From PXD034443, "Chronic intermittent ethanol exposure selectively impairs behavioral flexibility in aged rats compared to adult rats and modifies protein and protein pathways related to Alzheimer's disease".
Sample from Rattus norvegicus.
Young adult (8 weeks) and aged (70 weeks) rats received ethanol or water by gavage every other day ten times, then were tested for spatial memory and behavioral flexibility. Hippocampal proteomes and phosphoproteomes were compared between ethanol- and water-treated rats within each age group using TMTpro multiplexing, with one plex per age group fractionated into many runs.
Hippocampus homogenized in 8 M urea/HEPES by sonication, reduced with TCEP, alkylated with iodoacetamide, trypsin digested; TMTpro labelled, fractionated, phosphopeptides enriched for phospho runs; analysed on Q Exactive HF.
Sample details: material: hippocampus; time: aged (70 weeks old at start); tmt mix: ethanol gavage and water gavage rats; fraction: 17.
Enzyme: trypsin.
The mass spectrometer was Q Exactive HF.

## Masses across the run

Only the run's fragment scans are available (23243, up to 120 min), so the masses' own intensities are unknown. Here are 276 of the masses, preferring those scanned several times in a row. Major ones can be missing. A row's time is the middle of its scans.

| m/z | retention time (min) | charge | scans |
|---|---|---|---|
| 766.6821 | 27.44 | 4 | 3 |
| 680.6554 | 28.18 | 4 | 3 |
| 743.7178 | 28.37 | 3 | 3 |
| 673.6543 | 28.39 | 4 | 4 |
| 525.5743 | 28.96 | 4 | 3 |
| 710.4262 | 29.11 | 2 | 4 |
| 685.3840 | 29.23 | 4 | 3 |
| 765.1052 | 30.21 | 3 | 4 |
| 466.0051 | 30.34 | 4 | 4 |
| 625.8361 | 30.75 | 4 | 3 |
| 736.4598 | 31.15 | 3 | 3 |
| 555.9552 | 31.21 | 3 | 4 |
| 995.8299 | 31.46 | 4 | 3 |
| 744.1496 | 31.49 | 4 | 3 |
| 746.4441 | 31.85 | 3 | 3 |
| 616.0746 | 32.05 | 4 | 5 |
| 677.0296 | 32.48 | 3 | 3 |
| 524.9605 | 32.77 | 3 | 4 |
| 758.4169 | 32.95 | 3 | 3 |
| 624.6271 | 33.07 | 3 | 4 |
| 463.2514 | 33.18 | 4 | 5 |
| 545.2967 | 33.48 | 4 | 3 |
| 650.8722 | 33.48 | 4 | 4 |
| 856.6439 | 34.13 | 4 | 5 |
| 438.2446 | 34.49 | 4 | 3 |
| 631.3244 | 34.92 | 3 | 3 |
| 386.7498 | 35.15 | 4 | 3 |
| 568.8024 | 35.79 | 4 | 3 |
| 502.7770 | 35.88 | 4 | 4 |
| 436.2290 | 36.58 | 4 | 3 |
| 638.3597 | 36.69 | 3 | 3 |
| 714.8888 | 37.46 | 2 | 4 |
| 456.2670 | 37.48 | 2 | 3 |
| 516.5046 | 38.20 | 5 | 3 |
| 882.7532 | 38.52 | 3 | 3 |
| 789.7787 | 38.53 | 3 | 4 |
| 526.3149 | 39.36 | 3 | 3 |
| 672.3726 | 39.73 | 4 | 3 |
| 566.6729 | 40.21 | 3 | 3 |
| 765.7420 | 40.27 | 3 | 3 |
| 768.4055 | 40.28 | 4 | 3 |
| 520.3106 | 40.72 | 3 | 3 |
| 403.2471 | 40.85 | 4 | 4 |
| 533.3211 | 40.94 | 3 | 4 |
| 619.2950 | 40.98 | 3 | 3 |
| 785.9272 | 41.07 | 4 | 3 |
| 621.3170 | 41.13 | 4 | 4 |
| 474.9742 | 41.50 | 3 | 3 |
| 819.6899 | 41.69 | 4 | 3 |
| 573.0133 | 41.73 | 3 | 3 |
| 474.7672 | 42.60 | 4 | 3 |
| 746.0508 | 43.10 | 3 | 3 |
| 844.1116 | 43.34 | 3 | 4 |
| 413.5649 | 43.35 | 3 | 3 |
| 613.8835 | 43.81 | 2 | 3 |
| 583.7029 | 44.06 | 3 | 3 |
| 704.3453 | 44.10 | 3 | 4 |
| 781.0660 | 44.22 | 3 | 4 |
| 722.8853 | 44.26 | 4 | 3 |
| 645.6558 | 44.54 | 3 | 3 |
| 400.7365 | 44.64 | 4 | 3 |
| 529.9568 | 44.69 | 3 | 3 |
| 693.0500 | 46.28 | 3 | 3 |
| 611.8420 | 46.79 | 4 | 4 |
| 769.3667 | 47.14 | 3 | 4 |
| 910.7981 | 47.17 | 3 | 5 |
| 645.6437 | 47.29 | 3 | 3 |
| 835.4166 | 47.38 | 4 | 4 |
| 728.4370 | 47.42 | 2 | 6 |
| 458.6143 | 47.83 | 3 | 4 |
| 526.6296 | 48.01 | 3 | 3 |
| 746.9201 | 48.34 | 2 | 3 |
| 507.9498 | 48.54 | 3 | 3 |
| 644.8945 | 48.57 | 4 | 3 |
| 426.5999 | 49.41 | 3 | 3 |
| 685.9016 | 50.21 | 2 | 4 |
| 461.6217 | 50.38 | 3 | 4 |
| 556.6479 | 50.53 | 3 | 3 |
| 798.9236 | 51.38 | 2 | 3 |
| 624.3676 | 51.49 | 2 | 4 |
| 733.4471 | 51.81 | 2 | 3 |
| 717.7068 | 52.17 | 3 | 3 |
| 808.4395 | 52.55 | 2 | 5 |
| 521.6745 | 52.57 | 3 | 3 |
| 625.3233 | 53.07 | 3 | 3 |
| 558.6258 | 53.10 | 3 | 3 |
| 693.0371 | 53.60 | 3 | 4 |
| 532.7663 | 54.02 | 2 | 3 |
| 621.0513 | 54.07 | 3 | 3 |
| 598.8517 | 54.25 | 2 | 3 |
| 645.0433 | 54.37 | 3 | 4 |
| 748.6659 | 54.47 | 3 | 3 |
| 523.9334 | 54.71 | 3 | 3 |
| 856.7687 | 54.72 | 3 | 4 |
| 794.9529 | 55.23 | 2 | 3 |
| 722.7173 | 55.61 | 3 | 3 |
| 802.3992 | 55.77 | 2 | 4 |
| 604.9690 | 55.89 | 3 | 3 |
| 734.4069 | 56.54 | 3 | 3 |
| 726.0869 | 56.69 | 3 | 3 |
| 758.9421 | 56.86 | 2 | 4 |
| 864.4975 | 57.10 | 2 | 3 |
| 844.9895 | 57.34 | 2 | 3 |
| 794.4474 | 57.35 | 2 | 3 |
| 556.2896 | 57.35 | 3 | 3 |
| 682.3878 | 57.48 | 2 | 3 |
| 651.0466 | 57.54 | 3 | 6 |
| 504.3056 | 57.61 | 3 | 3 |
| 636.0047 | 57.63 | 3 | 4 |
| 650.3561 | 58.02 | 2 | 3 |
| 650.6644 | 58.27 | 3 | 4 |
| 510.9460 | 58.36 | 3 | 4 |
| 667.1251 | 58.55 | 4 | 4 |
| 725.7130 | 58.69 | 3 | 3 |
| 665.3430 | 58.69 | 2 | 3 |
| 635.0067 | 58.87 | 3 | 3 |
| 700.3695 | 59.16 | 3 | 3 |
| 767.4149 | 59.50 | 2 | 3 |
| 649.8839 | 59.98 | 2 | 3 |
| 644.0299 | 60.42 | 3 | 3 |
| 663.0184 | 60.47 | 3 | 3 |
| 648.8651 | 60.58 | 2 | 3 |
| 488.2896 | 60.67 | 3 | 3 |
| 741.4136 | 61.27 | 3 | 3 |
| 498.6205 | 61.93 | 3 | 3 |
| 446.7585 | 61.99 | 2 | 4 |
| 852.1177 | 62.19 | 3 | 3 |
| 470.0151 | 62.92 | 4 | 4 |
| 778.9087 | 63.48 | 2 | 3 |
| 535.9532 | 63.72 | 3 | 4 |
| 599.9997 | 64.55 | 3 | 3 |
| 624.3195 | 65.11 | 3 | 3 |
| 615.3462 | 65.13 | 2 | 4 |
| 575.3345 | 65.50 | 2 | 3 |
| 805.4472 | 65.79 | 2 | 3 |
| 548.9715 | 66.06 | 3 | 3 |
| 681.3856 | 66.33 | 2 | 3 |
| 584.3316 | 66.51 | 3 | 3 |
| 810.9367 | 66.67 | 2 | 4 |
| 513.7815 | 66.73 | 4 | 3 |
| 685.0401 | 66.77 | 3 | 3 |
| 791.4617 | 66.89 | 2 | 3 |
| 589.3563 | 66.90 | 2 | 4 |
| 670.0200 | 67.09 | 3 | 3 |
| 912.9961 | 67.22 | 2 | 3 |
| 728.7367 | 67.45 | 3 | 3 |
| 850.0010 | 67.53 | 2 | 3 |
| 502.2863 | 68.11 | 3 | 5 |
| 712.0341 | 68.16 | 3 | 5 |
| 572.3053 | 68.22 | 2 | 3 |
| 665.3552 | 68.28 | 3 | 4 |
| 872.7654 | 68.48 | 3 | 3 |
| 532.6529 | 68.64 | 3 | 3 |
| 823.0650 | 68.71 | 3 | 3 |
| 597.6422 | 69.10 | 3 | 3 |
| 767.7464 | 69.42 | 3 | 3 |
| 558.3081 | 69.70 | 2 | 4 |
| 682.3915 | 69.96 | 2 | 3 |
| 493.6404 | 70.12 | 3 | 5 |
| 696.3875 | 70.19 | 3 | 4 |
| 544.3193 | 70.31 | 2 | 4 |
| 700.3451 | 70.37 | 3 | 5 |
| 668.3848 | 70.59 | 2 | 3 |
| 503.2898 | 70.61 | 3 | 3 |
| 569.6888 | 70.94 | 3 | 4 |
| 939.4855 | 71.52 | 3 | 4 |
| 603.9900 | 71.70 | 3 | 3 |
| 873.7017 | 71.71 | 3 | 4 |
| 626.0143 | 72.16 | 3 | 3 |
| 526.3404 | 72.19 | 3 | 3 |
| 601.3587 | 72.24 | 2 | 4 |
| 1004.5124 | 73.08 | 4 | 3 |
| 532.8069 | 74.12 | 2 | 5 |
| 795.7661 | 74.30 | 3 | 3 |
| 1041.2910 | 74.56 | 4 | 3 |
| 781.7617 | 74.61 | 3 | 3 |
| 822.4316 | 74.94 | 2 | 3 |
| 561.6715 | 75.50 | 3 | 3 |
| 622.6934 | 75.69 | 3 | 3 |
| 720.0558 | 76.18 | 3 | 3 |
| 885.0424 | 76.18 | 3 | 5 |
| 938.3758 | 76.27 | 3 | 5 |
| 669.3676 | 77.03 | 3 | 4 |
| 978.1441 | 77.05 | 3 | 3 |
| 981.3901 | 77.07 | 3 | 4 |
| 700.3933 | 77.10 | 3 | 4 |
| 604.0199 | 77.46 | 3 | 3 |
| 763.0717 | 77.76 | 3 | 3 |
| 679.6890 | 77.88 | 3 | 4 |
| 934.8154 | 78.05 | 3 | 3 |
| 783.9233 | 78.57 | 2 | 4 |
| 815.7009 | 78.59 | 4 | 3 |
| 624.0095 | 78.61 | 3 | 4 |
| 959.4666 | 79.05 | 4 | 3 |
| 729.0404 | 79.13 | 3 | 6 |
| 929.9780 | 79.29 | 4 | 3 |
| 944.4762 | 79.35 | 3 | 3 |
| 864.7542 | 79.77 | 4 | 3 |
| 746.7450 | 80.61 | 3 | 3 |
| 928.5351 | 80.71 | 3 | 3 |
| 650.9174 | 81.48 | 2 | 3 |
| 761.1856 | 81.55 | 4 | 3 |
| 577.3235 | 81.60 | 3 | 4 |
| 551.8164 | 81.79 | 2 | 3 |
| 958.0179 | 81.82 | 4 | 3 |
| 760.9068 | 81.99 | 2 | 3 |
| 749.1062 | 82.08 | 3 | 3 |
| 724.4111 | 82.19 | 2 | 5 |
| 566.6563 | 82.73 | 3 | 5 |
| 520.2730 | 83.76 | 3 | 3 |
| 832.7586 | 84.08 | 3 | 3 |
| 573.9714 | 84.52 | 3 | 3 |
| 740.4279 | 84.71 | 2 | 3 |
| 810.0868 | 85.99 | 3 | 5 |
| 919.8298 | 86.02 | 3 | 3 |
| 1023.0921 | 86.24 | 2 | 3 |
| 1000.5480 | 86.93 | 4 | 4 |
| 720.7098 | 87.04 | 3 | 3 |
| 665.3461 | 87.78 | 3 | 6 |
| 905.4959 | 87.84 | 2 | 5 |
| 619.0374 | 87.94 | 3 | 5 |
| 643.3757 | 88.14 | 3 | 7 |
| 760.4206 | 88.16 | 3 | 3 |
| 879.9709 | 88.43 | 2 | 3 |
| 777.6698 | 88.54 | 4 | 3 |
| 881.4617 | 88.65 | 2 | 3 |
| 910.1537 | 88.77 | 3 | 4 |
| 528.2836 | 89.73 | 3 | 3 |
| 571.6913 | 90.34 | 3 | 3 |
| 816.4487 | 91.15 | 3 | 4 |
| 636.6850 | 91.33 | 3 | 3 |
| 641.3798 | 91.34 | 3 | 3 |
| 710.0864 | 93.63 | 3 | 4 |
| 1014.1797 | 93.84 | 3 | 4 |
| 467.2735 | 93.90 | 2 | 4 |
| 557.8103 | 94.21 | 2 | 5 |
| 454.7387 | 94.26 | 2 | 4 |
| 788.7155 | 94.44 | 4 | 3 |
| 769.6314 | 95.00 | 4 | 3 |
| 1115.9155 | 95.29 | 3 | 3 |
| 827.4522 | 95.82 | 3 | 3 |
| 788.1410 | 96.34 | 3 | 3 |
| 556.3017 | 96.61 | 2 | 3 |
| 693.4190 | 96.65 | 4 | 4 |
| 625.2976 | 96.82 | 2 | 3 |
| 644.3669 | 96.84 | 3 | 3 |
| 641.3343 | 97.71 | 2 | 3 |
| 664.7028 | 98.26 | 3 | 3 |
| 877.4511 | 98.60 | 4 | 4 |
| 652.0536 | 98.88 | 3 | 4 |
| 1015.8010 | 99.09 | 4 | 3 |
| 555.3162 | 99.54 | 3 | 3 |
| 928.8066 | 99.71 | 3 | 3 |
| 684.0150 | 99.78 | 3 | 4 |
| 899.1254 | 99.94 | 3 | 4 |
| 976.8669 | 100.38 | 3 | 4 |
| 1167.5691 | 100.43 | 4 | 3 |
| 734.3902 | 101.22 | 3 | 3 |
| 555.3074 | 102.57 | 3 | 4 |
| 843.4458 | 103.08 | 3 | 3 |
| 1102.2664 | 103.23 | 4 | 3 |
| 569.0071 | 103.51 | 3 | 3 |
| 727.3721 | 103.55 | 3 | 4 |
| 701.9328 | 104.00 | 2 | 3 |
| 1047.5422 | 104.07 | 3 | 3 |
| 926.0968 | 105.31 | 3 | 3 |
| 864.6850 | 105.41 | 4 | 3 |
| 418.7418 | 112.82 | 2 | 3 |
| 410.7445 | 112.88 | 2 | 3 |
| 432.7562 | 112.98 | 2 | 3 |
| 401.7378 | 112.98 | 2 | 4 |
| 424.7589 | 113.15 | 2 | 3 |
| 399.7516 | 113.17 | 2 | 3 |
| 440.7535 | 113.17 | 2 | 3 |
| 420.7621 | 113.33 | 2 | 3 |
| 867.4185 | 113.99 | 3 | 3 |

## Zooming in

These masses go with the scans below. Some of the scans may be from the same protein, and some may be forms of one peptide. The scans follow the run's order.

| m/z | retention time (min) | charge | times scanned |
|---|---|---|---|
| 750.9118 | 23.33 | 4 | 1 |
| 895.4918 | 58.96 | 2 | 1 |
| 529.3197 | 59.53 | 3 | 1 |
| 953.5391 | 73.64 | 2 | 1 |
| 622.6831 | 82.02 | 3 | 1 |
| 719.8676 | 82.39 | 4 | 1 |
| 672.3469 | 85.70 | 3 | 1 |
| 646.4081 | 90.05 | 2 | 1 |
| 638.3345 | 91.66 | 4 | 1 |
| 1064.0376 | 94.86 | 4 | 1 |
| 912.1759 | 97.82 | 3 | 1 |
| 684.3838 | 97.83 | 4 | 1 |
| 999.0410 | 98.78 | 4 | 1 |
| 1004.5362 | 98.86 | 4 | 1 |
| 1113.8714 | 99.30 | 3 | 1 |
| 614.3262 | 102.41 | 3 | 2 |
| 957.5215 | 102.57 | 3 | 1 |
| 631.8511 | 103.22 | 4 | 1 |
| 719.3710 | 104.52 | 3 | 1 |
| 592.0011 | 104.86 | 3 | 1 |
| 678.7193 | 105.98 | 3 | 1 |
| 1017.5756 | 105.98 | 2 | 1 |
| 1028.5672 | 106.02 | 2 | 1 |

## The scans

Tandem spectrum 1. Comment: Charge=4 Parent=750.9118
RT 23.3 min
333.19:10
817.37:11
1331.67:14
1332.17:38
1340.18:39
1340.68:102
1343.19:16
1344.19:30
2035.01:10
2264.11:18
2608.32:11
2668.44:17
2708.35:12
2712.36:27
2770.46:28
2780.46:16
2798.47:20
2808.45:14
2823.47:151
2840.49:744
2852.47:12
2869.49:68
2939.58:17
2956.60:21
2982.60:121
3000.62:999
Fragment matches: y3+ 333.19, y7+ 817.37, y15+ 2035.01, y17+ 2264.11, b15+ 2668.44, precursor+ 3000.62
Proposed peptides:
- [TMTpro]-K[TMTpro]TQSNNAENK[TMTpro]RPEEETGR - low

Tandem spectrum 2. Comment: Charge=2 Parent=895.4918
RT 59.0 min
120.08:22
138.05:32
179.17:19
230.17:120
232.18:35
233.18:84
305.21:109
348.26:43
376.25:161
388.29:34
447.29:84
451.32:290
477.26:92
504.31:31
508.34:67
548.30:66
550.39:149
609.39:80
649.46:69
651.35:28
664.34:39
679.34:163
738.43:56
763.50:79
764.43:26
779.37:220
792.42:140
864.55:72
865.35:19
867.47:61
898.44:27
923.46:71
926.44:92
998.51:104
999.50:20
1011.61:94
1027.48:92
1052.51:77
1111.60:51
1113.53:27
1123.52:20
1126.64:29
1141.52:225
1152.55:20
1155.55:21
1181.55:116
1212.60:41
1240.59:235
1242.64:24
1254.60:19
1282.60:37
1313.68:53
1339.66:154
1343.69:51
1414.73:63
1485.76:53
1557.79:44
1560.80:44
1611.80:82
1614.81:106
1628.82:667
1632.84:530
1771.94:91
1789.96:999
Fragment matches: y1+ 451.32, y2+ 550.39, y3+ 649.46, y4+ 763.50, y5+ 864.55, y6+ 1011.61, y7+ 1126.64, y9+ 1343.69, y10+ 1414.73, b1+ 376.25, b2+ 447.29, b3+ 504.31, b4+ 664.34, b5+ 779.37, b6+ 926.44, b7+ 1027.48, b8+ 1141.52, b9+ 1240.59, b10+ 1339.66, b8-H2O+ 1123.52, a1+ 348.26, a6+ 898.44, a8+ 1113.53, a9+ 1212.60, imm(F) 120.08, whole tag 305.21
Proposed peptides:
- [TMTpro]-AAGC[Carbamidomethyl]DFTNVVK[TMTpro] - high
Further peaks fit a co-eluting peptide: [TMTpro]-GDAMIMEETGK[TMTpro], 2+, precursor 895.47. Ions: b2+ 477.26, y2+ 508.34, b3+ 548.30, y3+ 609.39, b4+ 679.34, y4+ 738.43, b5+ 792.42, y5+ 867.47, b6+ 923.46, y6+ 998.51, b7+ 1052.51, y7+ 1111.60, b8+ 1181.55, y8+ 1242.64, b9+ 1282.60, y9+ 1313.68

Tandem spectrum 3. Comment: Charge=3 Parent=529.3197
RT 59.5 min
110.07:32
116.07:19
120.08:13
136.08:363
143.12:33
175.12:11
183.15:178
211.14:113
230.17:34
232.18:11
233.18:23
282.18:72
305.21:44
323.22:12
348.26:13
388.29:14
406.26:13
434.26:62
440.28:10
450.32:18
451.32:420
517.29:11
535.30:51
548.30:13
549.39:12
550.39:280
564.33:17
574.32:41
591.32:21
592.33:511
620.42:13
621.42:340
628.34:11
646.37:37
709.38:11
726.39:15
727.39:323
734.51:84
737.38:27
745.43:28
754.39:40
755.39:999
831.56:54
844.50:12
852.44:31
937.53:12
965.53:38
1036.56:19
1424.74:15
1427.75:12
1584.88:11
Fragment matches: y1+ 451.32, y2+ 550.39, y3+ 621.42, y4+ 734.51, y5+ 831.56, b1+ 434.26, b2+ 535.30, b3+ 592.33, b4+ 755.39, b5+ 852.44, b6+ 965.53, b7+ 1036.56, b2-H2O+ 517.29, b3-H2O+ 574.32, b4-H2O+ 737.38, a1+ 406.26, a3+ 564.33, a4+ 727.39, a6+ 937.53, int(PL-CO) 183.15, int(PL) 211.14, int(PLA) 282.18, imm(Y) 136.08, whole tag 305.21
Proposed peptides:
- [TMTpro]-ETGYPLAVK[TMTpro] - high

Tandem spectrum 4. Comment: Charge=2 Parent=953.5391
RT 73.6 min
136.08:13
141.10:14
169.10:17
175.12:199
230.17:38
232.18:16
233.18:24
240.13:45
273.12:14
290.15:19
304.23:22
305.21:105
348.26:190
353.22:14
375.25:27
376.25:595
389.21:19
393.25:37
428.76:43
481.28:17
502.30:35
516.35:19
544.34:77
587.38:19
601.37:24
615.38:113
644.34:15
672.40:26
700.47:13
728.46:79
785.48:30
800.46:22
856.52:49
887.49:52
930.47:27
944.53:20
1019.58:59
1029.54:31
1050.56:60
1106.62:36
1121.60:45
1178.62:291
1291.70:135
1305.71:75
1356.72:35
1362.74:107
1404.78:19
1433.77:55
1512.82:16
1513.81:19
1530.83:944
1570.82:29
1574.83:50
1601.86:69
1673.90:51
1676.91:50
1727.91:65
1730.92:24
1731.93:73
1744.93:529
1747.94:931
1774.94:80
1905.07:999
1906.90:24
Fragment matches: y1+ 175.12, y2+ 290.15, y3+ 389.21, y4+ 502.30, y5+ 601.37, y6+ 672.40, y7+ 800.46, y8+ 887.49, y9+ 1050.56, y10+ 1121.60, y11+ 1178.62, y12+ 1291.70, y13+ 1362.74, y14+ 1433.77, y15+ 1530.83, b1+ 376.25, b3+ 544.34, b4+ 615.38, b5+ 728.46, b6+ 785.48, b7+ 856.52, b8+ 1019.58, b9+ 1106.62, b11+ 1305.71, b12+ 1404.78, y2-NH3+ 273.12, y15-H2O+ 1512.82, y15-NH3+ 1513.81, a1+ 348.26, a3+ 516.35, a4+ 587.38, a5+ 700.47, precursor-H2O++ 944.53, int(PA-CO) 141.10, int(PA) 169.10, int(PAA) 240.13, int(PAAI) 353.22, int(PAAIGA) 481.28, imm(Y) 136.08, whole tag 305.21
Proposed peptides:
- [TMTpro]-APAAIGAYSQAVLVDR - high

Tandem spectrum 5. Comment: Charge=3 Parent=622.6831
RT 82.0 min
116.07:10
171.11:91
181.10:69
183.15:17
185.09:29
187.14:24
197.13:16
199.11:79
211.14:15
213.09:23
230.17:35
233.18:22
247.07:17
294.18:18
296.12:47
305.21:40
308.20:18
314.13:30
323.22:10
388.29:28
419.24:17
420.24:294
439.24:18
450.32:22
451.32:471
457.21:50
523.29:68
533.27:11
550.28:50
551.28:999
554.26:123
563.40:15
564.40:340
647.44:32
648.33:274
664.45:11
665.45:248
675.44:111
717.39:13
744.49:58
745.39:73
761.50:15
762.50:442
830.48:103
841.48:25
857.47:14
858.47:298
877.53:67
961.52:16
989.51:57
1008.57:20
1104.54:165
Fragment matches: y1+ 451.32, y2+ 564.40, y3+ 665.45, y4+ 762.50, y5+ 877.53, y6+ 1008.57, b1+ 420.24, b2+ 551.28, b3+ 648.33, b4+ 745.39, b5+ 858.47, b6+ 989.51, b7+ 1104.54, y3-H2O+ 647.44, y4-H2O+ 744.49, b2-H2O+ 533.27, a2+ 523.29, a4+ 717.39, a5+ 830.48, a6+ 961.52, int(PT-CO) 171.11, int(PT-H2O) 181.10, int(PL-CO) 183.15, int(DP-CO) 185.09, int(PT) 199.11, int(PL) 211.14, int(DP) 213.09, int(MD) 247.07, int(DPT-H2O) 296.12, int(PPL) 308.20, int(DPT) 314.13, int(MPPL) 439.24, int(PLMD) 457.21, int(PPLMD) 554.26, whole tag 305.21
Proposed peptides:
- [TMTpro]-DMPPLMDPTLK[TMTpro] - high

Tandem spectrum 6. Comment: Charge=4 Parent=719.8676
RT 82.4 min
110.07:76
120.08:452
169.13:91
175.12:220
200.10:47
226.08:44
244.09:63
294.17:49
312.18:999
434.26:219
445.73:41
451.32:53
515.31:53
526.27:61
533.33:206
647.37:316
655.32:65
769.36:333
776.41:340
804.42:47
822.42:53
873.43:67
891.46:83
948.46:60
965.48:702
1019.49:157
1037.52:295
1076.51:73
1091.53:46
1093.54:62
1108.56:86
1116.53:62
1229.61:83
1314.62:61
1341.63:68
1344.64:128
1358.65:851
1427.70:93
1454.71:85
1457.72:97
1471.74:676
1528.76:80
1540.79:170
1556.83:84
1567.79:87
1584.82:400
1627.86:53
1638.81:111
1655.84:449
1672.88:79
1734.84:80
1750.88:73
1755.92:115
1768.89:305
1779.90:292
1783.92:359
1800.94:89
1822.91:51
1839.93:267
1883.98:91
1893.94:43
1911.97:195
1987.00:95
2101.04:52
Fragment matches: y1+ 175.12, y2+ 312.18, y4+ 526.27, y5+ 655.32, y6+ 769.36, y8+ 965.48, y9+ 1093.54, y15+ 1768.89, y16+ 1839.93, y17+ 1987.00, y18+ 2101.04, b1+ 434.26, b2+ 533.33, b3+ 647.37, b4+ 776.41, b6+ 1037.52, b7+ 1108.56, b9+ 1358.65, b10+ 1471.74, b11+ 1584.82, b13+ 1783.92, b14+ 1911.97, y2-H2O+ 294.17, y8-NH3+ 948.46, y9-NH3+ 1076.51, y15-H2O+ 1750.88, y16-NH3+ 1822.91, b2-H2O+ 515.31, b5-NH3+ 873.43, b7-NH3+ 1091.53, b9-NH3+ 1341.63, b10-NH3+ 1454.71, b11-NH3+ 1567.79, a11+ 1556.83, a13+ 1755.92, a14+ 1883.98, int(AQ) 200.10, int(NE-H2O) 226.08, int(NE) 244.09, imm(H) 110.07, imm(F) 120.08
Proposed peptides:
- [TMTpro]-EVNENFAIDLIAQQPVNEVDHR, carrying a sodium ion in place of a proton (+21.982 Da) at an undetermined site - fairly high

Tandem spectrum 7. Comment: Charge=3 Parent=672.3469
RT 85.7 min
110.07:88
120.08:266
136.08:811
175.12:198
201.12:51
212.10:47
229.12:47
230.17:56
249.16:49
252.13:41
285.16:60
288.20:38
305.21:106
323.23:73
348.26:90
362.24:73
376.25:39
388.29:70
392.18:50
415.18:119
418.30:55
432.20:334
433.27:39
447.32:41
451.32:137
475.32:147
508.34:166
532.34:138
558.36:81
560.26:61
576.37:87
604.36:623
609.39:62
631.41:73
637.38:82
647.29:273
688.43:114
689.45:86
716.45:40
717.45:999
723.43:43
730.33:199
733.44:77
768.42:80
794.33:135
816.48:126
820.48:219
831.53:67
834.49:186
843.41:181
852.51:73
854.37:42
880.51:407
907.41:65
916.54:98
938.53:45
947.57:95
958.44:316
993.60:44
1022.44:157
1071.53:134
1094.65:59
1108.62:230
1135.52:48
Fragment matches: y1+ 175.12, y3+ 432.20, y4+ 560.26, y5+ 647.29, y6+ 794.33, y7+ 907.41, y8+ 1022.44, y9+ 1135.52, b1+ 362.24, b2+ 475.32, b3+ 604.36, b4+ 717.45, b5+ 880.51, b6+ 993.60, b7+ 1108.62, y3-NH3+ 415.18, y6-CH4SO+ 730.33, y7-CH4SO+ 843.41, y8-CH4SO+ 958.44, y9-CH4SO+ 1071.53, a2+ 447.32, a3+ 576.37, a4+ 689.45, a5+ 852.51, int(LD-CO) 201.12, int(LD) 229.12, int(YLD) 392.18, imm(Y) 136.08, whole tag 305.21
Proposed peptides:
- [TMTpro]-GLELYLDLM[Oxidation]SQPC[Carbamidomethyl]R - high

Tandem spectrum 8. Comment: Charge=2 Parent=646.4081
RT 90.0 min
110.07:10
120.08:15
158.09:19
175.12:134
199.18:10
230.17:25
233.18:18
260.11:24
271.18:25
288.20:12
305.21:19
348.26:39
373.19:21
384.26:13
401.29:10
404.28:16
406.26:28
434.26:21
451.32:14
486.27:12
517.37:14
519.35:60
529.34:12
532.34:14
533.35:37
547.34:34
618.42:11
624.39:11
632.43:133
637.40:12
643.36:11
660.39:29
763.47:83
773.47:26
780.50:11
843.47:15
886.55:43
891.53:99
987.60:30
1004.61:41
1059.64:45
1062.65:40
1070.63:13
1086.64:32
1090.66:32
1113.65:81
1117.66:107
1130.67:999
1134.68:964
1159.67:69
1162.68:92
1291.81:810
Fragment matches: y1+ 175.12, y2+ 288.20, y3+ 401.29, y4+ 529.34, y5+ 660.39, y6+ 773.47, y7+ 886.55, b1+ 406.26, b2+ 519.35, b3+ 632.43, b4+ 763.47, b5+ 891.53, b6+ 1004.61, y1-NH3+ 158.09, y2-NH3+ 271.18, y3-NH3+ 384.26, y5-NH3+ 643.36, precursor-H2O++ 637.40, precursor+ 1291.81, whole tag 305.21
Proposed peptides:
- [TMTpro]-TLIMQLLR - high

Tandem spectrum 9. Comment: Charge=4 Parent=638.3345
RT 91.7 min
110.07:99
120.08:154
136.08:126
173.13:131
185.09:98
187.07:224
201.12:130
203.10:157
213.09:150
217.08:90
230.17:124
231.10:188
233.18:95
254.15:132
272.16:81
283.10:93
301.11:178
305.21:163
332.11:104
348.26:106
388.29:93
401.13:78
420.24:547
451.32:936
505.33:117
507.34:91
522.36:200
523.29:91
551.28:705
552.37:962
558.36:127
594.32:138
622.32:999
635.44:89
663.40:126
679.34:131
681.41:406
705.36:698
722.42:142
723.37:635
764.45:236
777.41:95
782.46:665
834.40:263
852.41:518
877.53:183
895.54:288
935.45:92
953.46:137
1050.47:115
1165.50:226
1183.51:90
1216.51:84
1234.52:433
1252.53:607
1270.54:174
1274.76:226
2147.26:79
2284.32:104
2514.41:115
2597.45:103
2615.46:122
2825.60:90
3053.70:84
Fragment matches: y1+ 451.32, y2+ 552.37, y3+ 681.41, y4+ 782.46, y5+ 895.54, b1+ 420.24, b2+ 551.28, b3+ 622.32, b4+ 723.37, b5+ 852.41, b6+ 953.46, b8+ 1183.51, b9+ 1270.54, y3-H2O+ 663.40, y4-H2O+ 764.45, y5-H2O+ 877.53, b4-H2O+ 705.36, b5-H2O+ 834.40, b6-H2O+ 935.45, b7-H2O+ 1050.47, b8-H2O+ 1165.50, b9-H2O+ 1252.53, a2+ 523.29, a3+ 594.32, int(SL-CO) 173.13, int(SL) 201.12, int(TE-CO) 203.10, int(TE-H2O) 213.09, int(TD) 217.08, int(TE) 231.10, int(SLA-H2O) 254.15, int(SLA) 272.16, int(TDD) 332.11, whole tag 305.21
Proposed peptides:
- [TMTpro]-DMATETDDSLASILTETK[TMTpro] with an M+1 precursor - high

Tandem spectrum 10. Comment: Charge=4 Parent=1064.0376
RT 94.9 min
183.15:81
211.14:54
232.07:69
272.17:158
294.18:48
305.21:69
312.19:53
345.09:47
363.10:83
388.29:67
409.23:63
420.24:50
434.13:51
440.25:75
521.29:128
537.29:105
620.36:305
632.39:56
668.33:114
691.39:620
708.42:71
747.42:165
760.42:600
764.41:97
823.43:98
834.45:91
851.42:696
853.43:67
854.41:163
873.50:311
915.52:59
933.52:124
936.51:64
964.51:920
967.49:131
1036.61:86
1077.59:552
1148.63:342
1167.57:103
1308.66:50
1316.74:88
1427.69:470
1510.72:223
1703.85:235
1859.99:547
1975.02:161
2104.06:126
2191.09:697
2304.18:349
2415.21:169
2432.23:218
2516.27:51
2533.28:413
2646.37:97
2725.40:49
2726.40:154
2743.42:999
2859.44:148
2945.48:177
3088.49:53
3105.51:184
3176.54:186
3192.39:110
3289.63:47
Fragment matches: y2+ 272.17, y3+ 409.23, y5+ 537.29, y6+ 668.33, y7+ 854.41, y8+ 967.49, y10+ 1167.57, y12+ 1427.69, y13+ 1859.99, y14+ 1975.02, y15+ 2104.06, y16+ 2191.09, y17+ 2304.18, y18+ 2432.23, y19+ 2533.28, y20+ 2646.37, y21+ 2743.42, y23+ 2945.48, y24+ 3105.51, y25+ 3176.54, y26+ 3289.63, b2+ 521.29, b3+ 620.36, b4+ 691.39, b5+ 851.42, b6+ 964.51, b7+ 1077.59, b8+ 1148.63, b9+ 1308.66, b11+ 1510.72, y18-NH3+ 2415.21, y19-NH3+ 2516.27, y21-H2O+ 2725.40, y21-NH3+ 2726.40, y24-NH3+ 3088.49, a5+ 823.43, a6+ 936.51, int(PL-CO) 183.15, int(PL) 211.14, int(AC[Carbamidomethyl]) 232.07, int(PLT-H2O) 294.18, int(PLT) 312.19, int(C[Carbamidomethyl]SD-H2O) 345.09, int(C[Carbamidomethyl]SD) 363.10, int(AC[Carbamidomethyl]SD) 434.13, int(PLTQ) 440.25, int(SEDK[TMTpro]) 764.41, whole tag 305.21
Proposed peptides:
- [TMTpro]-SEVAC[Carbamidomethyl]LLAC[Carbamidomethyl]SDPLTQISEDK[TMTpro]PYAELWMGAHPR - high

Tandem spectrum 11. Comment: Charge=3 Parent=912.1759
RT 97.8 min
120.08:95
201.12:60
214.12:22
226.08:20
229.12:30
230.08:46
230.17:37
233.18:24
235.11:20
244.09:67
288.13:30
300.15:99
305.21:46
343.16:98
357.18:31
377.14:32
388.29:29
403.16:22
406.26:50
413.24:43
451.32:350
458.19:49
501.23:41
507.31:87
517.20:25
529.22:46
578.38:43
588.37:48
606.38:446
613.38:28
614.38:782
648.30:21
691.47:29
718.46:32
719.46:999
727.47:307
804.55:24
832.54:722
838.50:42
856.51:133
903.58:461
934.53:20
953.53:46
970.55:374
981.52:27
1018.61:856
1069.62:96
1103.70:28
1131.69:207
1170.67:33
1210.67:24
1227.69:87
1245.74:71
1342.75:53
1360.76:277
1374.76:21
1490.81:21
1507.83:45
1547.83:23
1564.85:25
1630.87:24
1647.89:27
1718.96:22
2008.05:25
Fragment matches: y1+ 451.32, y2+ 614.38, y3+ 727.47, y4+ 856.51, y5+ 970.55, y6+ 1069.62, y7+ 1170.67, y8+ 1227.69, y9+ 1374.76, b1+ 406.26, b2+ 507.31, b3+ 606.38, b4+ 719.46, b5+ 832.54, b6+ 903.58, b7+ 1018.61, b8+ 1131.69, b9+ 1245.74, b10+ 1360.76, b11+ 1507.83, b12+ 1564.85, b16+ 2008.05, y4-H2O+ 838.50, y5-NH3+ 953.53, y8-NH3+ 1210.67, b3-H2O+ 588.37, b10-H2O+ 1342.75, b11-NH3+ 1490.81, b12-NH3+ 1547.83, b13-H2O+ 1647.89, a3+ 578.38, a4+ 691.47, a5+ 804.55, a8+ 1103.70, int(TV) 201.12, int(VN) 214.12, int(NE-H2O) 226.08, int(DI) 229.12, int(ND) 230.08, int(NE) 244.09, int(LAD) 300.15, int(DIN) 343.16, int(NEI) 357.18, int(NDF) 377.14, int(LLAD) 413.24, int(DIND) 458.19, imm(F) 120.08, whole tag 305.21
Proposed peptides:
- [TMTpro]-TTVLLADINDFGTVNEIYK[TMTpro] - high

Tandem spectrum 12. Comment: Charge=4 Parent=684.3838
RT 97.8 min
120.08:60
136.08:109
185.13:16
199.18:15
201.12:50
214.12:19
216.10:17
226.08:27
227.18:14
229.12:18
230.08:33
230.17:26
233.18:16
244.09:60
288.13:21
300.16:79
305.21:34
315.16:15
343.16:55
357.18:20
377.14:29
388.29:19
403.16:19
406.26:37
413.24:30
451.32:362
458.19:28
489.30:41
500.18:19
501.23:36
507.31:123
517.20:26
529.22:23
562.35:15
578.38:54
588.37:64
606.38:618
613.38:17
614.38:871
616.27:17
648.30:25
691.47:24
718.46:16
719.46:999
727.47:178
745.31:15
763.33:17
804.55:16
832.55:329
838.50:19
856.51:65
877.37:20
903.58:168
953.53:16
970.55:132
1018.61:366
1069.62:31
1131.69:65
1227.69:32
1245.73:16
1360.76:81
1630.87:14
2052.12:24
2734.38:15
Same neutral mass as scan 11, in a different charge state and at about the same time. Recurring here: scan 11's b10+, y1+, y2+, y3+, y4+, y5+, y6+ and y8+.
Fragment matches: y1+ 451.32, y2+ 614.38, y3+ 727.47, y4+ 856.51, y5+ 970.55, y6+ 1069.62, y8+ 1227.69, b1+ 406.26, b2+ 507.31, b3+ 606.38, b4+ 719.46, b5+ 832.55, b6+ 903.58, b7+ 1018.61, b8+ 1131.69, b9+ 1245.73, b10+ 1360.76, y4-H2O+ 838.50, y5-NH3+ 953.53, b2-H2O+ 489.30, b3-H2O+ 588.37, a3+ 578.38, a4+ 691.47, a5+ 804.55, int(LA) 185.13, int(LL-CO) 199.18, int(TV) 201.12, int(VN) 214.12, int(NE-CO) 216.10, int(NE-H2O) 226.08, int(LL) 227.18, int(DI) 229.12, int(ND) 230.08, int(NE) 244.09, int(LAD) 300.16, int(TVN) 315.16, int(DIN) 343.16, int(NEI) 357.18, int(NDF) 377.14, int(LLAD) 413.24, int(DIND) 458.19, imm(F) 120.08, imm(Y) 136.08, whole tag 305.21
Proposed peptides:
- [TMTpro]-TTVLLADINDFGTVNEIYK[TMTpro] - high

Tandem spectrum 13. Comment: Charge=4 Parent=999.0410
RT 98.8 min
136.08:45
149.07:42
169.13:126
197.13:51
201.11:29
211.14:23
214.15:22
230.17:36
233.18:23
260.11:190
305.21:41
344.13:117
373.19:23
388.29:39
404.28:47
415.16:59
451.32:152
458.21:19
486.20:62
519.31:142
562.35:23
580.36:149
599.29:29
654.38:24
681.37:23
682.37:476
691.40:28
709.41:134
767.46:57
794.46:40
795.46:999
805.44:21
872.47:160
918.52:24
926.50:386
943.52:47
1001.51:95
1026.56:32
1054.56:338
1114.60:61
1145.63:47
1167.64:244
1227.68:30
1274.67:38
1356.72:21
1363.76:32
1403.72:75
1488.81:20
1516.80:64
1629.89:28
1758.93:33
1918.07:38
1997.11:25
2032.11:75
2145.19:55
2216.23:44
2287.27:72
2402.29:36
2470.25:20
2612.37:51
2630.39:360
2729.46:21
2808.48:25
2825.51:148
Fragment matches: y1+ 451.32, y2+ 580.36, y3+ 709.41, y4+ 872.47, y5+ 1001.51, y6+ 1114.60, y7+ 1227.68, y8+ 1356.72, y10+ 1918.07, y11+ 2032.11, y12+ 2145.19, y13+ 2216.23, y14+ 2287.27, y15+ 2402.29, y17+ 2630.39, y18+ 2729.46, b1+ 404.28, b2+ 519.31, b3+ 682.37, b4+ 795.46, b5+ 926.50, b6+ 1054.56, b7+ 1167.64, b9+ 1363.76, y2-H2O+ 562.35, y3-H2O+ 691.40, y17-H2O+ 2612.37, y19-H2O+ 2808.48, a3+ 654.38, a4+ 767.46, a6+ 1026.56, int(PV-CO) 169.13, int(PV) 197.13, int(LP) 211.14, int(MQ) 260.11, int(PMD) 344.13, int(IMQ) 373.19, int(PMDA) 415.16, int(PMDAA) 486.20, int(PMDAAL) 599.29, int(NK[TMTpro]EE) 805.44, imm(Y) 136.08, whole tag 305.21
Proposed peptides:
- [TMTpro]-VDYIMQLPVPMDAALNK[TMTpro]EELLEYEEK[TMTpro] - high

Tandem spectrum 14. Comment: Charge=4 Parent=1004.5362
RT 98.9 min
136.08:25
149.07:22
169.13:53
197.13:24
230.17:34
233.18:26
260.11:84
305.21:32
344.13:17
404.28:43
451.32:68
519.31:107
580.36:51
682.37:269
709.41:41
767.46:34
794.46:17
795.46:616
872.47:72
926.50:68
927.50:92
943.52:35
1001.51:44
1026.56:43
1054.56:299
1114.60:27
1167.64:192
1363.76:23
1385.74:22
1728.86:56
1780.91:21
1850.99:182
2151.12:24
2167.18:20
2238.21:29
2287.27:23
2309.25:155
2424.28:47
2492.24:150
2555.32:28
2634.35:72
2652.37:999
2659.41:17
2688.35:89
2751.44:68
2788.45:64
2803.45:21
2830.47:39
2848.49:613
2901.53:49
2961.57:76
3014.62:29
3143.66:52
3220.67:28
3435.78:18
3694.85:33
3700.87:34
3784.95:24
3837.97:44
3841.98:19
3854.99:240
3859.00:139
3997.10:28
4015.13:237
Against scan 13, the neutral mass is about 21.98 Da heavier. Recurring here: scan 13's b9+, y1+, y2+, y3+, y4+, y5+, y6+ and y14+. Moved by the same mass: scan 13's y15+ to 2424.28, y17+ to 2652.37, y18+ to 2751.44.
Fragment matches: y1+ 451.32, y2+ 580.36, y3+ 709.41, y4+ 872.47, y5+ 1001.51, y6+ 1114.60, y14+ 2287.27, y15+ 2424.28, y16+ 2555.32, y17+ 2652.37, y18+ 2751.44, y19+ 2848.49, y20+ 2961.57, y22+ 3220.67, b1+ 404.28, b2+ 519.31, b3+ 682.37, b4+ 795.46, b5+ 926.50, b6+ 1054.56, b7+ 1167.64, b9+ 1363.76, b12+ 1728.86, b18+ 2659.41, b19+ 2788.45, b20+ 2901.53, b21+ 3014.62, b22+ 3143.66, b24+ 3435.78, y17-H2O+ 2634.35, y19-H2O+ 2830.47, a4+ 767.46, a6+ 1026.56, precursor+ 4015.13, int(PV-CO) 169.13, int(PV) 197.13, int(MQ) 260.11, imm(Y) 136.08, whole tag 305.21
Proposed peptides:
- [TMTpro]-VDYIMQLPVPMDAALNK[TMTpro]EELLEYEEK[TMTpro], carrying a sodium ion in place of a proton (+21.982 Da) at an undetermined site - fairly high

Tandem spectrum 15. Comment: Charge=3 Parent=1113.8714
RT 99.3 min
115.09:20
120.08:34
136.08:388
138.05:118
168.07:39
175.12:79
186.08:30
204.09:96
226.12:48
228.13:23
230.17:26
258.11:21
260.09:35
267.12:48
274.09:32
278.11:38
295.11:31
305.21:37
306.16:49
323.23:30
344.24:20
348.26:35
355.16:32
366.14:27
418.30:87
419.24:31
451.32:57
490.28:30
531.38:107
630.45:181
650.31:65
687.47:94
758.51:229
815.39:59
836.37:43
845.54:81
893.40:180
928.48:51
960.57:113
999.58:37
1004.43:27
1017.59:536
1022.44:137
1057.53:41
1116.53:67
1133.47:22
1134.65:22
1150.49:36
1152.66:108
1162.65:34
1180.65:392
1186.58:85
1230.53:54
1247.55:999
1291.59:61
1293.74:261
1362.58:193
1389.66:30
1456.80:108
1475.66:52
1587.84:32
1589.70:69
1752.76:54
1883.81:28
Fragment matches: y1+ 175.12, y2+ 306.16, y3+ 419.24, y4+ 490.28, y5+ 650.31, y7+ 836.37, y8+ 893.40, y9+ 1022.44, y10+ 1150.49, y11+ 1247.55, y12+ 1362.58, y13+ 1475.66, y14+ 1589.70, y15+ 1752.76, y16+ 1883.81, b1+ 418.30, b2+ 531.38, b3+ 630.45, b4+ 687.47, b5+ 758.51, b6+ 845.54, b7+ 960.57, b8+ 1017.59, b9+ 1180.65, b10+ 1293.74, b11+ 1456.80, b12+ 1587.84, y9-H2O+ 1004.43, y10-NH3+ 1133.47, y11-NH3+ 1230.53, b8-H2O+ 999.58, b9-H2O+ 1162.65, a9+ 1152.66, int(PQ) 226.12, int(NL) 228.13, int(QE) 258.11, int(SDG) 260.09, int(YM-CO) 267.12, int(YN) 278.11, int(YM) 295.11, int(PQE) 355.16, imm(Y) 136.08, whole tag 305.21
Proposed peptides:
- [TMTpro]-LLVGASDGYLYMYNLDPQEGGEC[Carbamidomethyl]ALMR - high

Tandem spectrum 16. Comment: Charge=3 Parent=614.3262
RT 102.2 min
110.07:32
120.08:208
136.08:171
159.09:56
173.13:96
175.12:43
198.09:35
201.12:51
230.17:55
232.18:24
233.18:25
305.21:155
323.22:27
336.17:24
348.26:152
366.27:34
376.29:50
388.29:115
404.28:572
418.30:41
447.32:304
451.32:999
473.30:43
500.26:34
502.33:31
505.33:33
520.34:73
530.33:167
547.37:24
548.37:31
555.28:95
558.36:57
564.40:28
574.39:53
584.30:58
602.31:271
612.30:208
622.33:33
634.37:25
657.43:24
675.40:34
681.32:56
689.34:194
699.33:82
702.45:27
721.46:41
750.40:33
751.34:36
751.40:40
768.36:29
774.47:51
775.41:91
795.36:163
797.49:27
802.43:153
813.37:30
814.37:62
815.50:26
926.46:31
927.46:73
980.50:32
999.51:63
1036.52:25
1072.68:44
Fragment matches: nothing assigned
Proposed peptides: no peptide assigned

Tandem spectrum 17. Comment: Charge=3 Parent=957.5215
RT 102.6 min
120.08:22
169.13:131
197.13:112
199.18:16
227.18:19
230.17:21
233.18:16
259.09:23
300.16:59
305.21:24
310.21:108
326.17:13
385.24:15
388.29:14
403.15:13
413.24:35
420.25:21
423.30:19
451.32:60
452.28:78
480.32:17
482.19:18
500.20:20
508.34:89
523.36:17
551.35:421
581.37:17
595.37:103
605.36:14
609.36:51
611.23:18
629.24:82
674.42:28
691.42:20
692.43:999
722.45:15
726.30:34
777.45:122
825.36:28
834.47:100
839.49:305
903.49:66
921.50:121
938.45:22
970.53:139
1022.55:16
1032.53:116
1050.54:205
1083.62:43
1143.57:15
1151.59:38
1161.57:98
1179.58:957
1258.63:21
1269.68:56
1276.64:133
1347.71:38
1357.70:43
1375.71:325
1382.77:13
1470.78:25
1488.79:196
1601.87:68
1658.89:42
Fragment matches: y1+ 451.32, y2+ 508.34, y3+ 595.37, y4+ 692.43, y5+ 839.49, y5++ 420.25, y6+ 970.53, y7+ 1083.62, y9+ 1269.68, y10+ 1382.77, b1+ 452.28, b2+ 551.35, b4+ 777.45, b5+ 834.47, b6+ 921.50, b7+ 1050.54, b8+ 1179.58, b9+ 1276.64, b10+ 1375.71, b11+ 1488.79, b12+ 1601.87, b13+ 1658.89, y4-H2O+ 674.42, y19-H2O++ 1151.59, b6-H2O+ 903.49, b7-H2O+ 1032.53, b8-H2O+ 1161.57, b9-H2O+ 1258.63, b10-H2O+ 1357.70, b11-H2O+ 1470.78, a2+ 523.36, a7+ 1022.55, a10+ 1347.71, int(VP-CO) 169.13, int(VP) 197.13, int(LL-CO) 199.18, int(LL) 227.18, int(EE) 259.09, int(LGE) 300.16, int(PVL) 310.21, int(VPE) 326.17, int(EGSE) 403.15, int(LLGE) 413.24, int(PVLL) 423.30, int(PVLLG) 480.32, int(PEGSE) 500.20, int(PVLLGE) 609.36, int(PEGSEE) 629.24, imm(F) 120.08, whole tag 305.21
Proposed peptides:
- [TMTpro]-FVPEGSEEPVLLGELMFPSGK[TMTpro] - high

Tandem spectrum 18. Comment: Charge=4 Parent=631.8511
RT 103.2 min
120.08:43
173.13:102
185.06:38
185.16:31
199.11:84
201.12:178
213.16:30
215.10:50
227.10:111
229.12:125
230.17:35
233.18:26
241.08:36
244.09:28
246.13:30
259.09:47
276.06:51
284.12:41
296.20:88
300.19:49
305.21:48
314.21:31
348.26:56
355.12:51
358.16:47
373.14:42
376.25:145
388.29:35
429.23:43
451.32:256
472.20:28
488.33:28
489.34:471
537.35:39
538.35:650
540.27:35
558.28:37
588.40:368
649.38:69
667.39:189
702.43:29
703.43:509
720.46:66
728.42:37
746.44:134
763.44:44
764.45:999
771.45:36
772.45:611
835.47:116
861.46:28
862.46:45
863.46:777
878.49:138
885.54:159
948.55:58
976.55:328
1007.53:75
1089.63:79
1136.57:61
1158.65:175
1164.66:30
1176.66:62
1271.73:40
Fragment matches: y1+ 451.32, y2+ 538.35, y3+ 667.39, y4+ 764.45, y5+ 878.49, y6+ 1007.53, y7+ 1136.57, b1+ 376.25, b2+ 489.34, b3+ 588.40, b4+ 703.43, b5+ 863.46, b6+ 976.55, b7+ 1089.63, b8+ 1176.66, y3-H2O+ 649.38, y4-H2O+ 746.44, y5-NH3+ 861.46, b8-H2O+ 1158.65, b9-H2O+ 1271.73, a1+ 348.26, a5+ 835.47, a6+ 948.55, int(IS-CO) 173.13, int(IV-CO) 185.16, int(PE-CO) 199.11, int(IS) 201.12, int(IV) 213.16, int(VD) 215.10, int(PE) 227.10, int(VE) 229.12, int(EE-H2O) 241.08, int(EN) 244.09, int(EE) 259.09, int(DC[Carbamidomethyl]) 276.06, int(IIS-H2O) 296.20, int(SIV) 300.19, int(IIS) 314.21, int(EEN-H2O) 355.12, int(VEE) 358.16, int(EEN) 373.14, int(SIVE) 429.23, int(VEEN) 472.20, whole tag 305.21
Proposed peptides:
- [TMTpro]-AIVDC[Carbamidomethyl]IISIVEENPESK[TMTpro] - high

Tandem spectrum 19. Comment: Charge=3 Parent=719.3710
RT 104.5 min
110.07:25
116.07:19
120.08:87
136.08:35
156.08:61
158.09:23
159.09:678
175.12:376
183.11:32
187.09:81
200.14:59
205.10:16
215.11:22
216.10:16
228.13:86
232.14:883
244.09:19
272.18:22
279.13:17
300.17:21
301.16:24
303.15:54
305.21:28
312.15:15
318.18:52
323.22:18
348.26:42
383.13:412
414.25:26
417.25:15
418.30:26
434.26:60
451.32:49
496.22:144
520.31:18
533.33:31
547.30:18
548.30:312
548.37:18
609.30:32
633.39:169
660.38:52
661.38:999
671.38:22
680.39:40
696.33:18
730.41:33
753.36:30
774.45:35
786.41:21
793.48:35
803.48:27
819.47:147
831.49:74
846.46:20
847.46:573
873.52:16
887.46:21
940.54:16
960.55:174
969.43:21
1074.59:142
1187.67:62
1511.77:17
Fragment matches: y1+ 175.12, y2+ 232.14, y3+ 383.13, y4+ 496.22, y5+ 609.30, y6+ 696.33, y7+ 753.36, y9+ 969.43, b1+ 434.26, b2+ 548.30, b3+ 661.38, b4+ 847.46, b5+ 960.55, b6+ 1074.59, b7+ 1187.67, y1-NH3+ 158.09, y2-NH3+ 215.11, a2+ 520.31, a3+ 633.39, a4+ 819.47, int(NL-CO) 200.14, int(NL) 228.13, int(LW-CO) 272.18, int(LW) 300.17, imm(W) 159.09, whole tag 305.21
Proposed peptides:
- [TMTpro]-ENLWLNLTDGSILC[Trioxidation]GR - fairly high

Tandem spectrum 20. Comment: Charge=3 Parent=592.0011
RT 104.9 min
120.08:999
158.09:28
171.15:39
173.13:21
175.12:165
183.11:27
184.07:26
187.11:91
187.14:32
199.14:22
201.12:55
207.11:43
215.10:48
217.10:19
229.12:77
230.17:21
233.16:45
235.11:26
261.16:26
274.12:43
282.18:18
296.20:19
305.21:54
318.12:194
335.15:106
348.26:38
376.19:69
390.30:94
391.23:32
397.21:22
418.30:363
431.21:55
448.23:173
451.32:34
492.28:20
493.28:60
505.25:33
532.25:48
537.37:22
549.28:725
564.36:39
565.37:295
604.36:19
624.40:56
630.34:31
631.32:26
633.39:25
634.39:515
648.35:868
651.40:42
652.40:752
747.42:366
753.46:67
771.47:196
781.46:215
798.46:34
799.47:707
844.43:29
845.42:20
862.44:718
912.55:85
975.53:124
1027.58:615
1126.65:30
Fragment matches: y1+ 175.12, y2+ 335.15, y3+ 448.23, y4+ 549.28, y5+ 648.35, y6+ 747.42, y7+ 862.44, y8+ 975.53, b1+ 418.30, b2+ 565.37, b3+ 652.40, b4+ 799.47, b5+ 912.55, b6+ 1027.58, b7+ 1126.65, y1-NH3+ 158.09, y2-NH3+ 318.12, y3-NH3+ 431.21, y4-NH3+ 532.25, y5-H2O+ 630.34, y5-NH3+ 631.32, y7-H2O+ 844.43, y7-NH3+ 845.42, b3-H2O+ 634.39, b4-H2O+ 781.46, a1+ 390.30, a2+ 537.37, a3+ 624.40, a4+ 771.47, int(VV-CO) 171.15, int(VT-CO) 173.13, int(VT-H2O) 183.11, int(DV-CO) 187.11, int(VV) 199.14, int(VT) 201.12, int(FS-CO) 207.11, int(DV) 215.10, int(FS-H2O) 217.10, int(LD) 229.12, int(FL-CO) 233.16, int(FS) 235.11, int(FL) 261.16, int(FLD) 376.19, imm(F) 120.08, whole tag 305.21
Proposed peptides:
- [TMTpro]-IFSFLDVVTLC[Carbamidomethyl]R - high

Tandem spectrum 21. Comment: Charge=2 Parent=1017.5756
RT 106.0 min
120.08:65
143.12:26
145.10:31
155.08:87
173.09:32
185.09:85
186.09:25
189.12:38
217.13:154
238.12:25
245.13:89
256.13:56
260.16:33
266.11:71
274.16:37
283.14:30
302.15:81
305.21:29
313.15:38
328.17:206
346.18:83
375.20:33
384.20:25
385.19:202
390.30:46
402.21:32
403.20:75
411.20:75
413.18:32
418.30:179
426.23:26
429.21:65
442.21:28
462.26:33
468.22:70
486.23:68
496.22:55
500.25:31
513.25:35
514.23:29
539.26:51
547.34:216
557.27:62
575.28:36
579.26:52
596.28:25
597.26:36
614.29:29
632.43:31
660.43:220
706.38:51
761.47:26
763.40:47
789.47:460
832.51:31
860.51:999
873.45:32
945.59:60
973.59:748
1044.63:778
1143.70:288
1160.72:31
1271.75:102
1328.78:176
Fragment matches: y2+ 189.12, y3+ 260.16, y5+ 462.26, y7+ 706.38, y8+ 763.40, b1+ 418.30, b2+ 547.34, b3+ 660.43, b4+ 789.47, b5+ 860.51, b6+ 973.59, b7+ 1044.63, b8+ 1143.70, b9+ 1271.75, b10+ 1328.78, y9-H2O+ 873.45, a1+ 390.30, a3+ 632.43, a4+ 761.47, a5+ 832.51, a6+ 945.59, int(TA-CO) 145.10, int(GP) 155.08, int(TA) 173.09, int(QG) 186.09, int(PF-CO) 217.13, int(PF) 245.13, int(QGP) 283.14, int(GPF) 302.15, int(PFT-H2O) 328.17, int(PFT) 346.18, int(GPFT) 403.20, int(PFTTAG) 575.28, imm(F) 120.08, whole tag 305.21
Proposed peptides:
- [TMTpro]-IEIEAIAVQGPFTTAGL - high

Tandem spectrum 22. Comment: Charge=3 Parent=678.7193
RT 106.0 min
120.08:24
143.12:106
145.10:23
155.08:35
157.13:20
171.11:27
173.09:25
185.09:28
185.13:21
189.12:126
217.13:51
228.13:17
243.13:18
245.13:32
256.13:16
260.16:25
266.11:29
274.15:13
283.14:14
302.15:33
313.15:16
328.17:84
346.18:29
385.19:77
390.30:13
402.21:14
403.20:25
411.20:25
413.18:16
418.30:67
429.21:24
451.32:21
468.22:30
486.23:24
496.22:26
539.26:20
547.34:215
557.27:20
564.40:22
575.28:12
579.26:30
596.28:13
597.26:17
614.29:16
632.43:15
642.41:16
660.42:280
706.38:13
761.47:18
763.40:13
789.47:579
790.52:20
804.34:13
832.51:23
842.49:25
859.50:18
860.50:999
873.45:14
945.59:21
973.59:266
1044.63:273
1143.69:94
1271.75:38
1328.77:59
The same neutral mass as scan 21, in a different charge state and at about the same time. Recurring here: scan 21's b7+, b8+, b9+, b10+, y2+, y3+, y7+ and y8+.
Fragment matches: y2+ 189.12, y3+ 260.16, y7+ 706.38, y8+ 763.40, b1+ 418.30, b2+ 547.34, b3+ 660.42, b4+ 789.47, b5+ 860.50, b6+ 973.59, b7+ 1044.63, b8+ 1143.69, b9+ 1271.75, b10+ 1328.77, y2-H2O+ 171.11, y9-H2O+ 873.45, b3-H2O+ 642.41, b5-H2O+ 842.49, a1+ 390.30, a3+ 632.43, a4+ 761.47, a5+ 832.51, a6+ 945.59, int(TA-CO) 145.10, int(GP) 155.08, int(AI-CO) 157.13, int(TA) 173.09, int(AI) 185.13, int(PF-CO) 217.13, int(VQ) 228.13, int(EI) 243.13, int(PF) 245.13, int(QGP) 283.14, int(GPF) 302.15, int(PFT-H2O) 328.17, int(PFT) 346.18, int(GPFT) 403.20, int(PFTTAG) 575.28, imm(F) 120.08
Proposed peptides:
- [TMTpro]-IEIEAIAVQGPFTTAGL - high

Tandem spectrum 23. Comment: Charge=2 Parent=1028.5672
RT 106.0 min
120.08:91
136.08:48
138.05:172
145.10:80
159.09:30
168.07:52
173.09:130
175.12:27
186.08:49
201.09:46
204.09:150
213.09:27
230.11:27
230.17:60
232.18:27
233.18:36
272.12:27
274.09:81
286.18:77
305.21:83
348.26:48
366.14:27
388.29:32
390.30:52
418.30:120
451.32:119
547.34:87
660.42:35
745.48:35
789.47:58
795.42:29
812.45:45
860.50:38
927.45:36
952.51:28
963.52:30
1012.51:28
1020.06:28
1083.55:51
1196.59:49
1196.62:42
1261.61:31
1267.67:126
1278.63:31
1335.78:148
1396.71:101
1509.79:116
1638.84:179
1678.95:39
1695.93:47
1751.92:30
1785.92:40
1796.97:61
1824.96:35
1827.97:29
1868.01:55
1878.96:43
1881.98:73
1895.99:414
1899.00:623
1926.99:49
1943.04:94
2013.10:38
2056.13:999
Fragment matches: nothing assigned
Proposed peptides: unidentified

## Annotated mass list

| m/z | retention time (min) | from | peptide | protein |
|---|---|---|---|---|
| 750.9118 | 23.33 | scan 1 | [TMTpro]-K[TMTpro]TQSNNAENK[TMTpro]RPEEETGR (uncertain) | Mark2, if the peptide is right |
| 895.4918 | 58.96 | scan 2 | [TMTpro]-AAGC[Carbamidomethyl]DFTNVVK[TMTpro] | Rida |
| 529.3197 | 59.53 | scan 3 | [TMTpro]-ETGYPLAVK[TMTpro] | Usp5 |
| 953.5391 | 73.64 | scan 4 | [TMTpro]-APAAIGAYSQAVLVDR | Rida |
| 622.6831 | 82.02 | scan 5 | [TMTpro]-DMPPLMDPTLK[TMTpro] | Gstt3 |
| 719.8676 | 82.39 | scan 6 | [TMTpro]-EVNENFAIDLIAQQPVNEVDHR with a sodium ion in place of a proton (+21.982 Da); the site is not settled | Ndufs6 |
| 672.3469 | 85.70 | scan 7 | [TMTpro]-GLELYLDLM[Oxidation]SQPC[Carbamidomethyl]R | Gstt3 |
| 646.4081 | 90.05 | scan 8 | [TMTpro]-TLIMQLLR | Ywhae (or a close relative) |
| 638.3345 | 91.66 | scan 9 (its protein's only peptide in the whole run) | [TMTpro]-DMATETDDSLASILTETK[TMTpro] with an M+1 precursor | Tdrkh (rests on one peptide) |
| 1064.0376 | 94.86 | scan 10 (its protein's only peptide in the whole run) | [TMTpro]-SEVAC[Carbamidomethyl]LLAC[Carbamidomethyl]SDPLTQISEDK[TMTpro]PYAELWMGAHPR | Mpi (rests on one peptide) |
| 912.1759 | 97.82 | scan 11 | [TMTpro]-TTVLLADINDFGTVNEIYK[TMTpro] | Rida |
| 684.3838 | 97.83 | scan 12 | [TMTpro]-TTVLLADINDFGTVNEIYK[TMTpro] | Rida |
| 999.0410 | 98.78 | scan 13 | [TMTpro]-VDYIMQLPVPMDAALNK[TMTpro]EELLEYEEK[TMTpro] | Usp5 |
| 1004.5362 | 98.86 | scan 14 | [TMTpro]-VDYIMQLPVPMDAALNK[TMTpro]EELLEYEEK[TMTpro] with a sodium ion in place of a proton (+21.982 Da); the site is not settled | Usp5 |
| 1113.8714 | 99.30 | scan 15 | [TMTpro]-LLVGASDGYLYMYNLDPQEGGEC[Carbamidomethyl]ALMR | Wipi2 |
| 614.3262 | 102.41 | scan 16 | not assigned | - |
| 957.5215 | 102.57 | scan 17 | [TMTpro]-FVPEGSEEPVLLGELMFPSGK[TMTpro] | Epb41l1 (or a close relative) |
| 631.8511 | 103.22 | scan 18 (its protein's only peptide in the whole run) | [TMTpro]-AIVDC[Carbamidomethyl]IISIVEENPESK[TMTpro] | Copg2 (rests on one peptide) |
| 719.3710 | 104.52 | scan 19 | [TMTpro]-ENLWLNLTDGSILC[Trioxidation]GR | Usp5 |
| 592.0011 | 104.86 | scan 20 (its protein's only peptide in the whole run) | [TMTpro]-IFSFLDVVTLC[Carbamidomethyl]R | Fbxl20 (rests on one peptide) |
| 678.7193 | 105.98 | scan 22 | [TMTpro]-IEIEAIAVQGPFTTAGL | Rida |
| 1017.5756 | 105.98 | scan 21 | [TMTpro]-IEIEAIAVQGPFTTAGL | Rida |
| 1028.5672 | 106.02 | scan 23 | not assigned | - |

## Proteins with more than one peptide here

- Scans 2, 4, 11, 12, 21 and 22: 4 peptides of 2-iminobutanoate/2-iminopropanoate deaminase (Rida, P52759). These scans cover residues 14-29, 68-97 and 121-137 of its 137 residues.
- Scans 3, 13, 14 and 19: 3 peptides of Ubiquitin carboxyl-terminal hydrolase (Usp5, A6ILL7). These scans cover residues 206-221, 239-247 and 483-508 of its 858 residues.
- Scans 5 and 7: 2 peptides of glutathione transferase (Gstt3, A0A8I6GKZ0). These scans cover residues 59-72 and 276-286 of its 298 residues.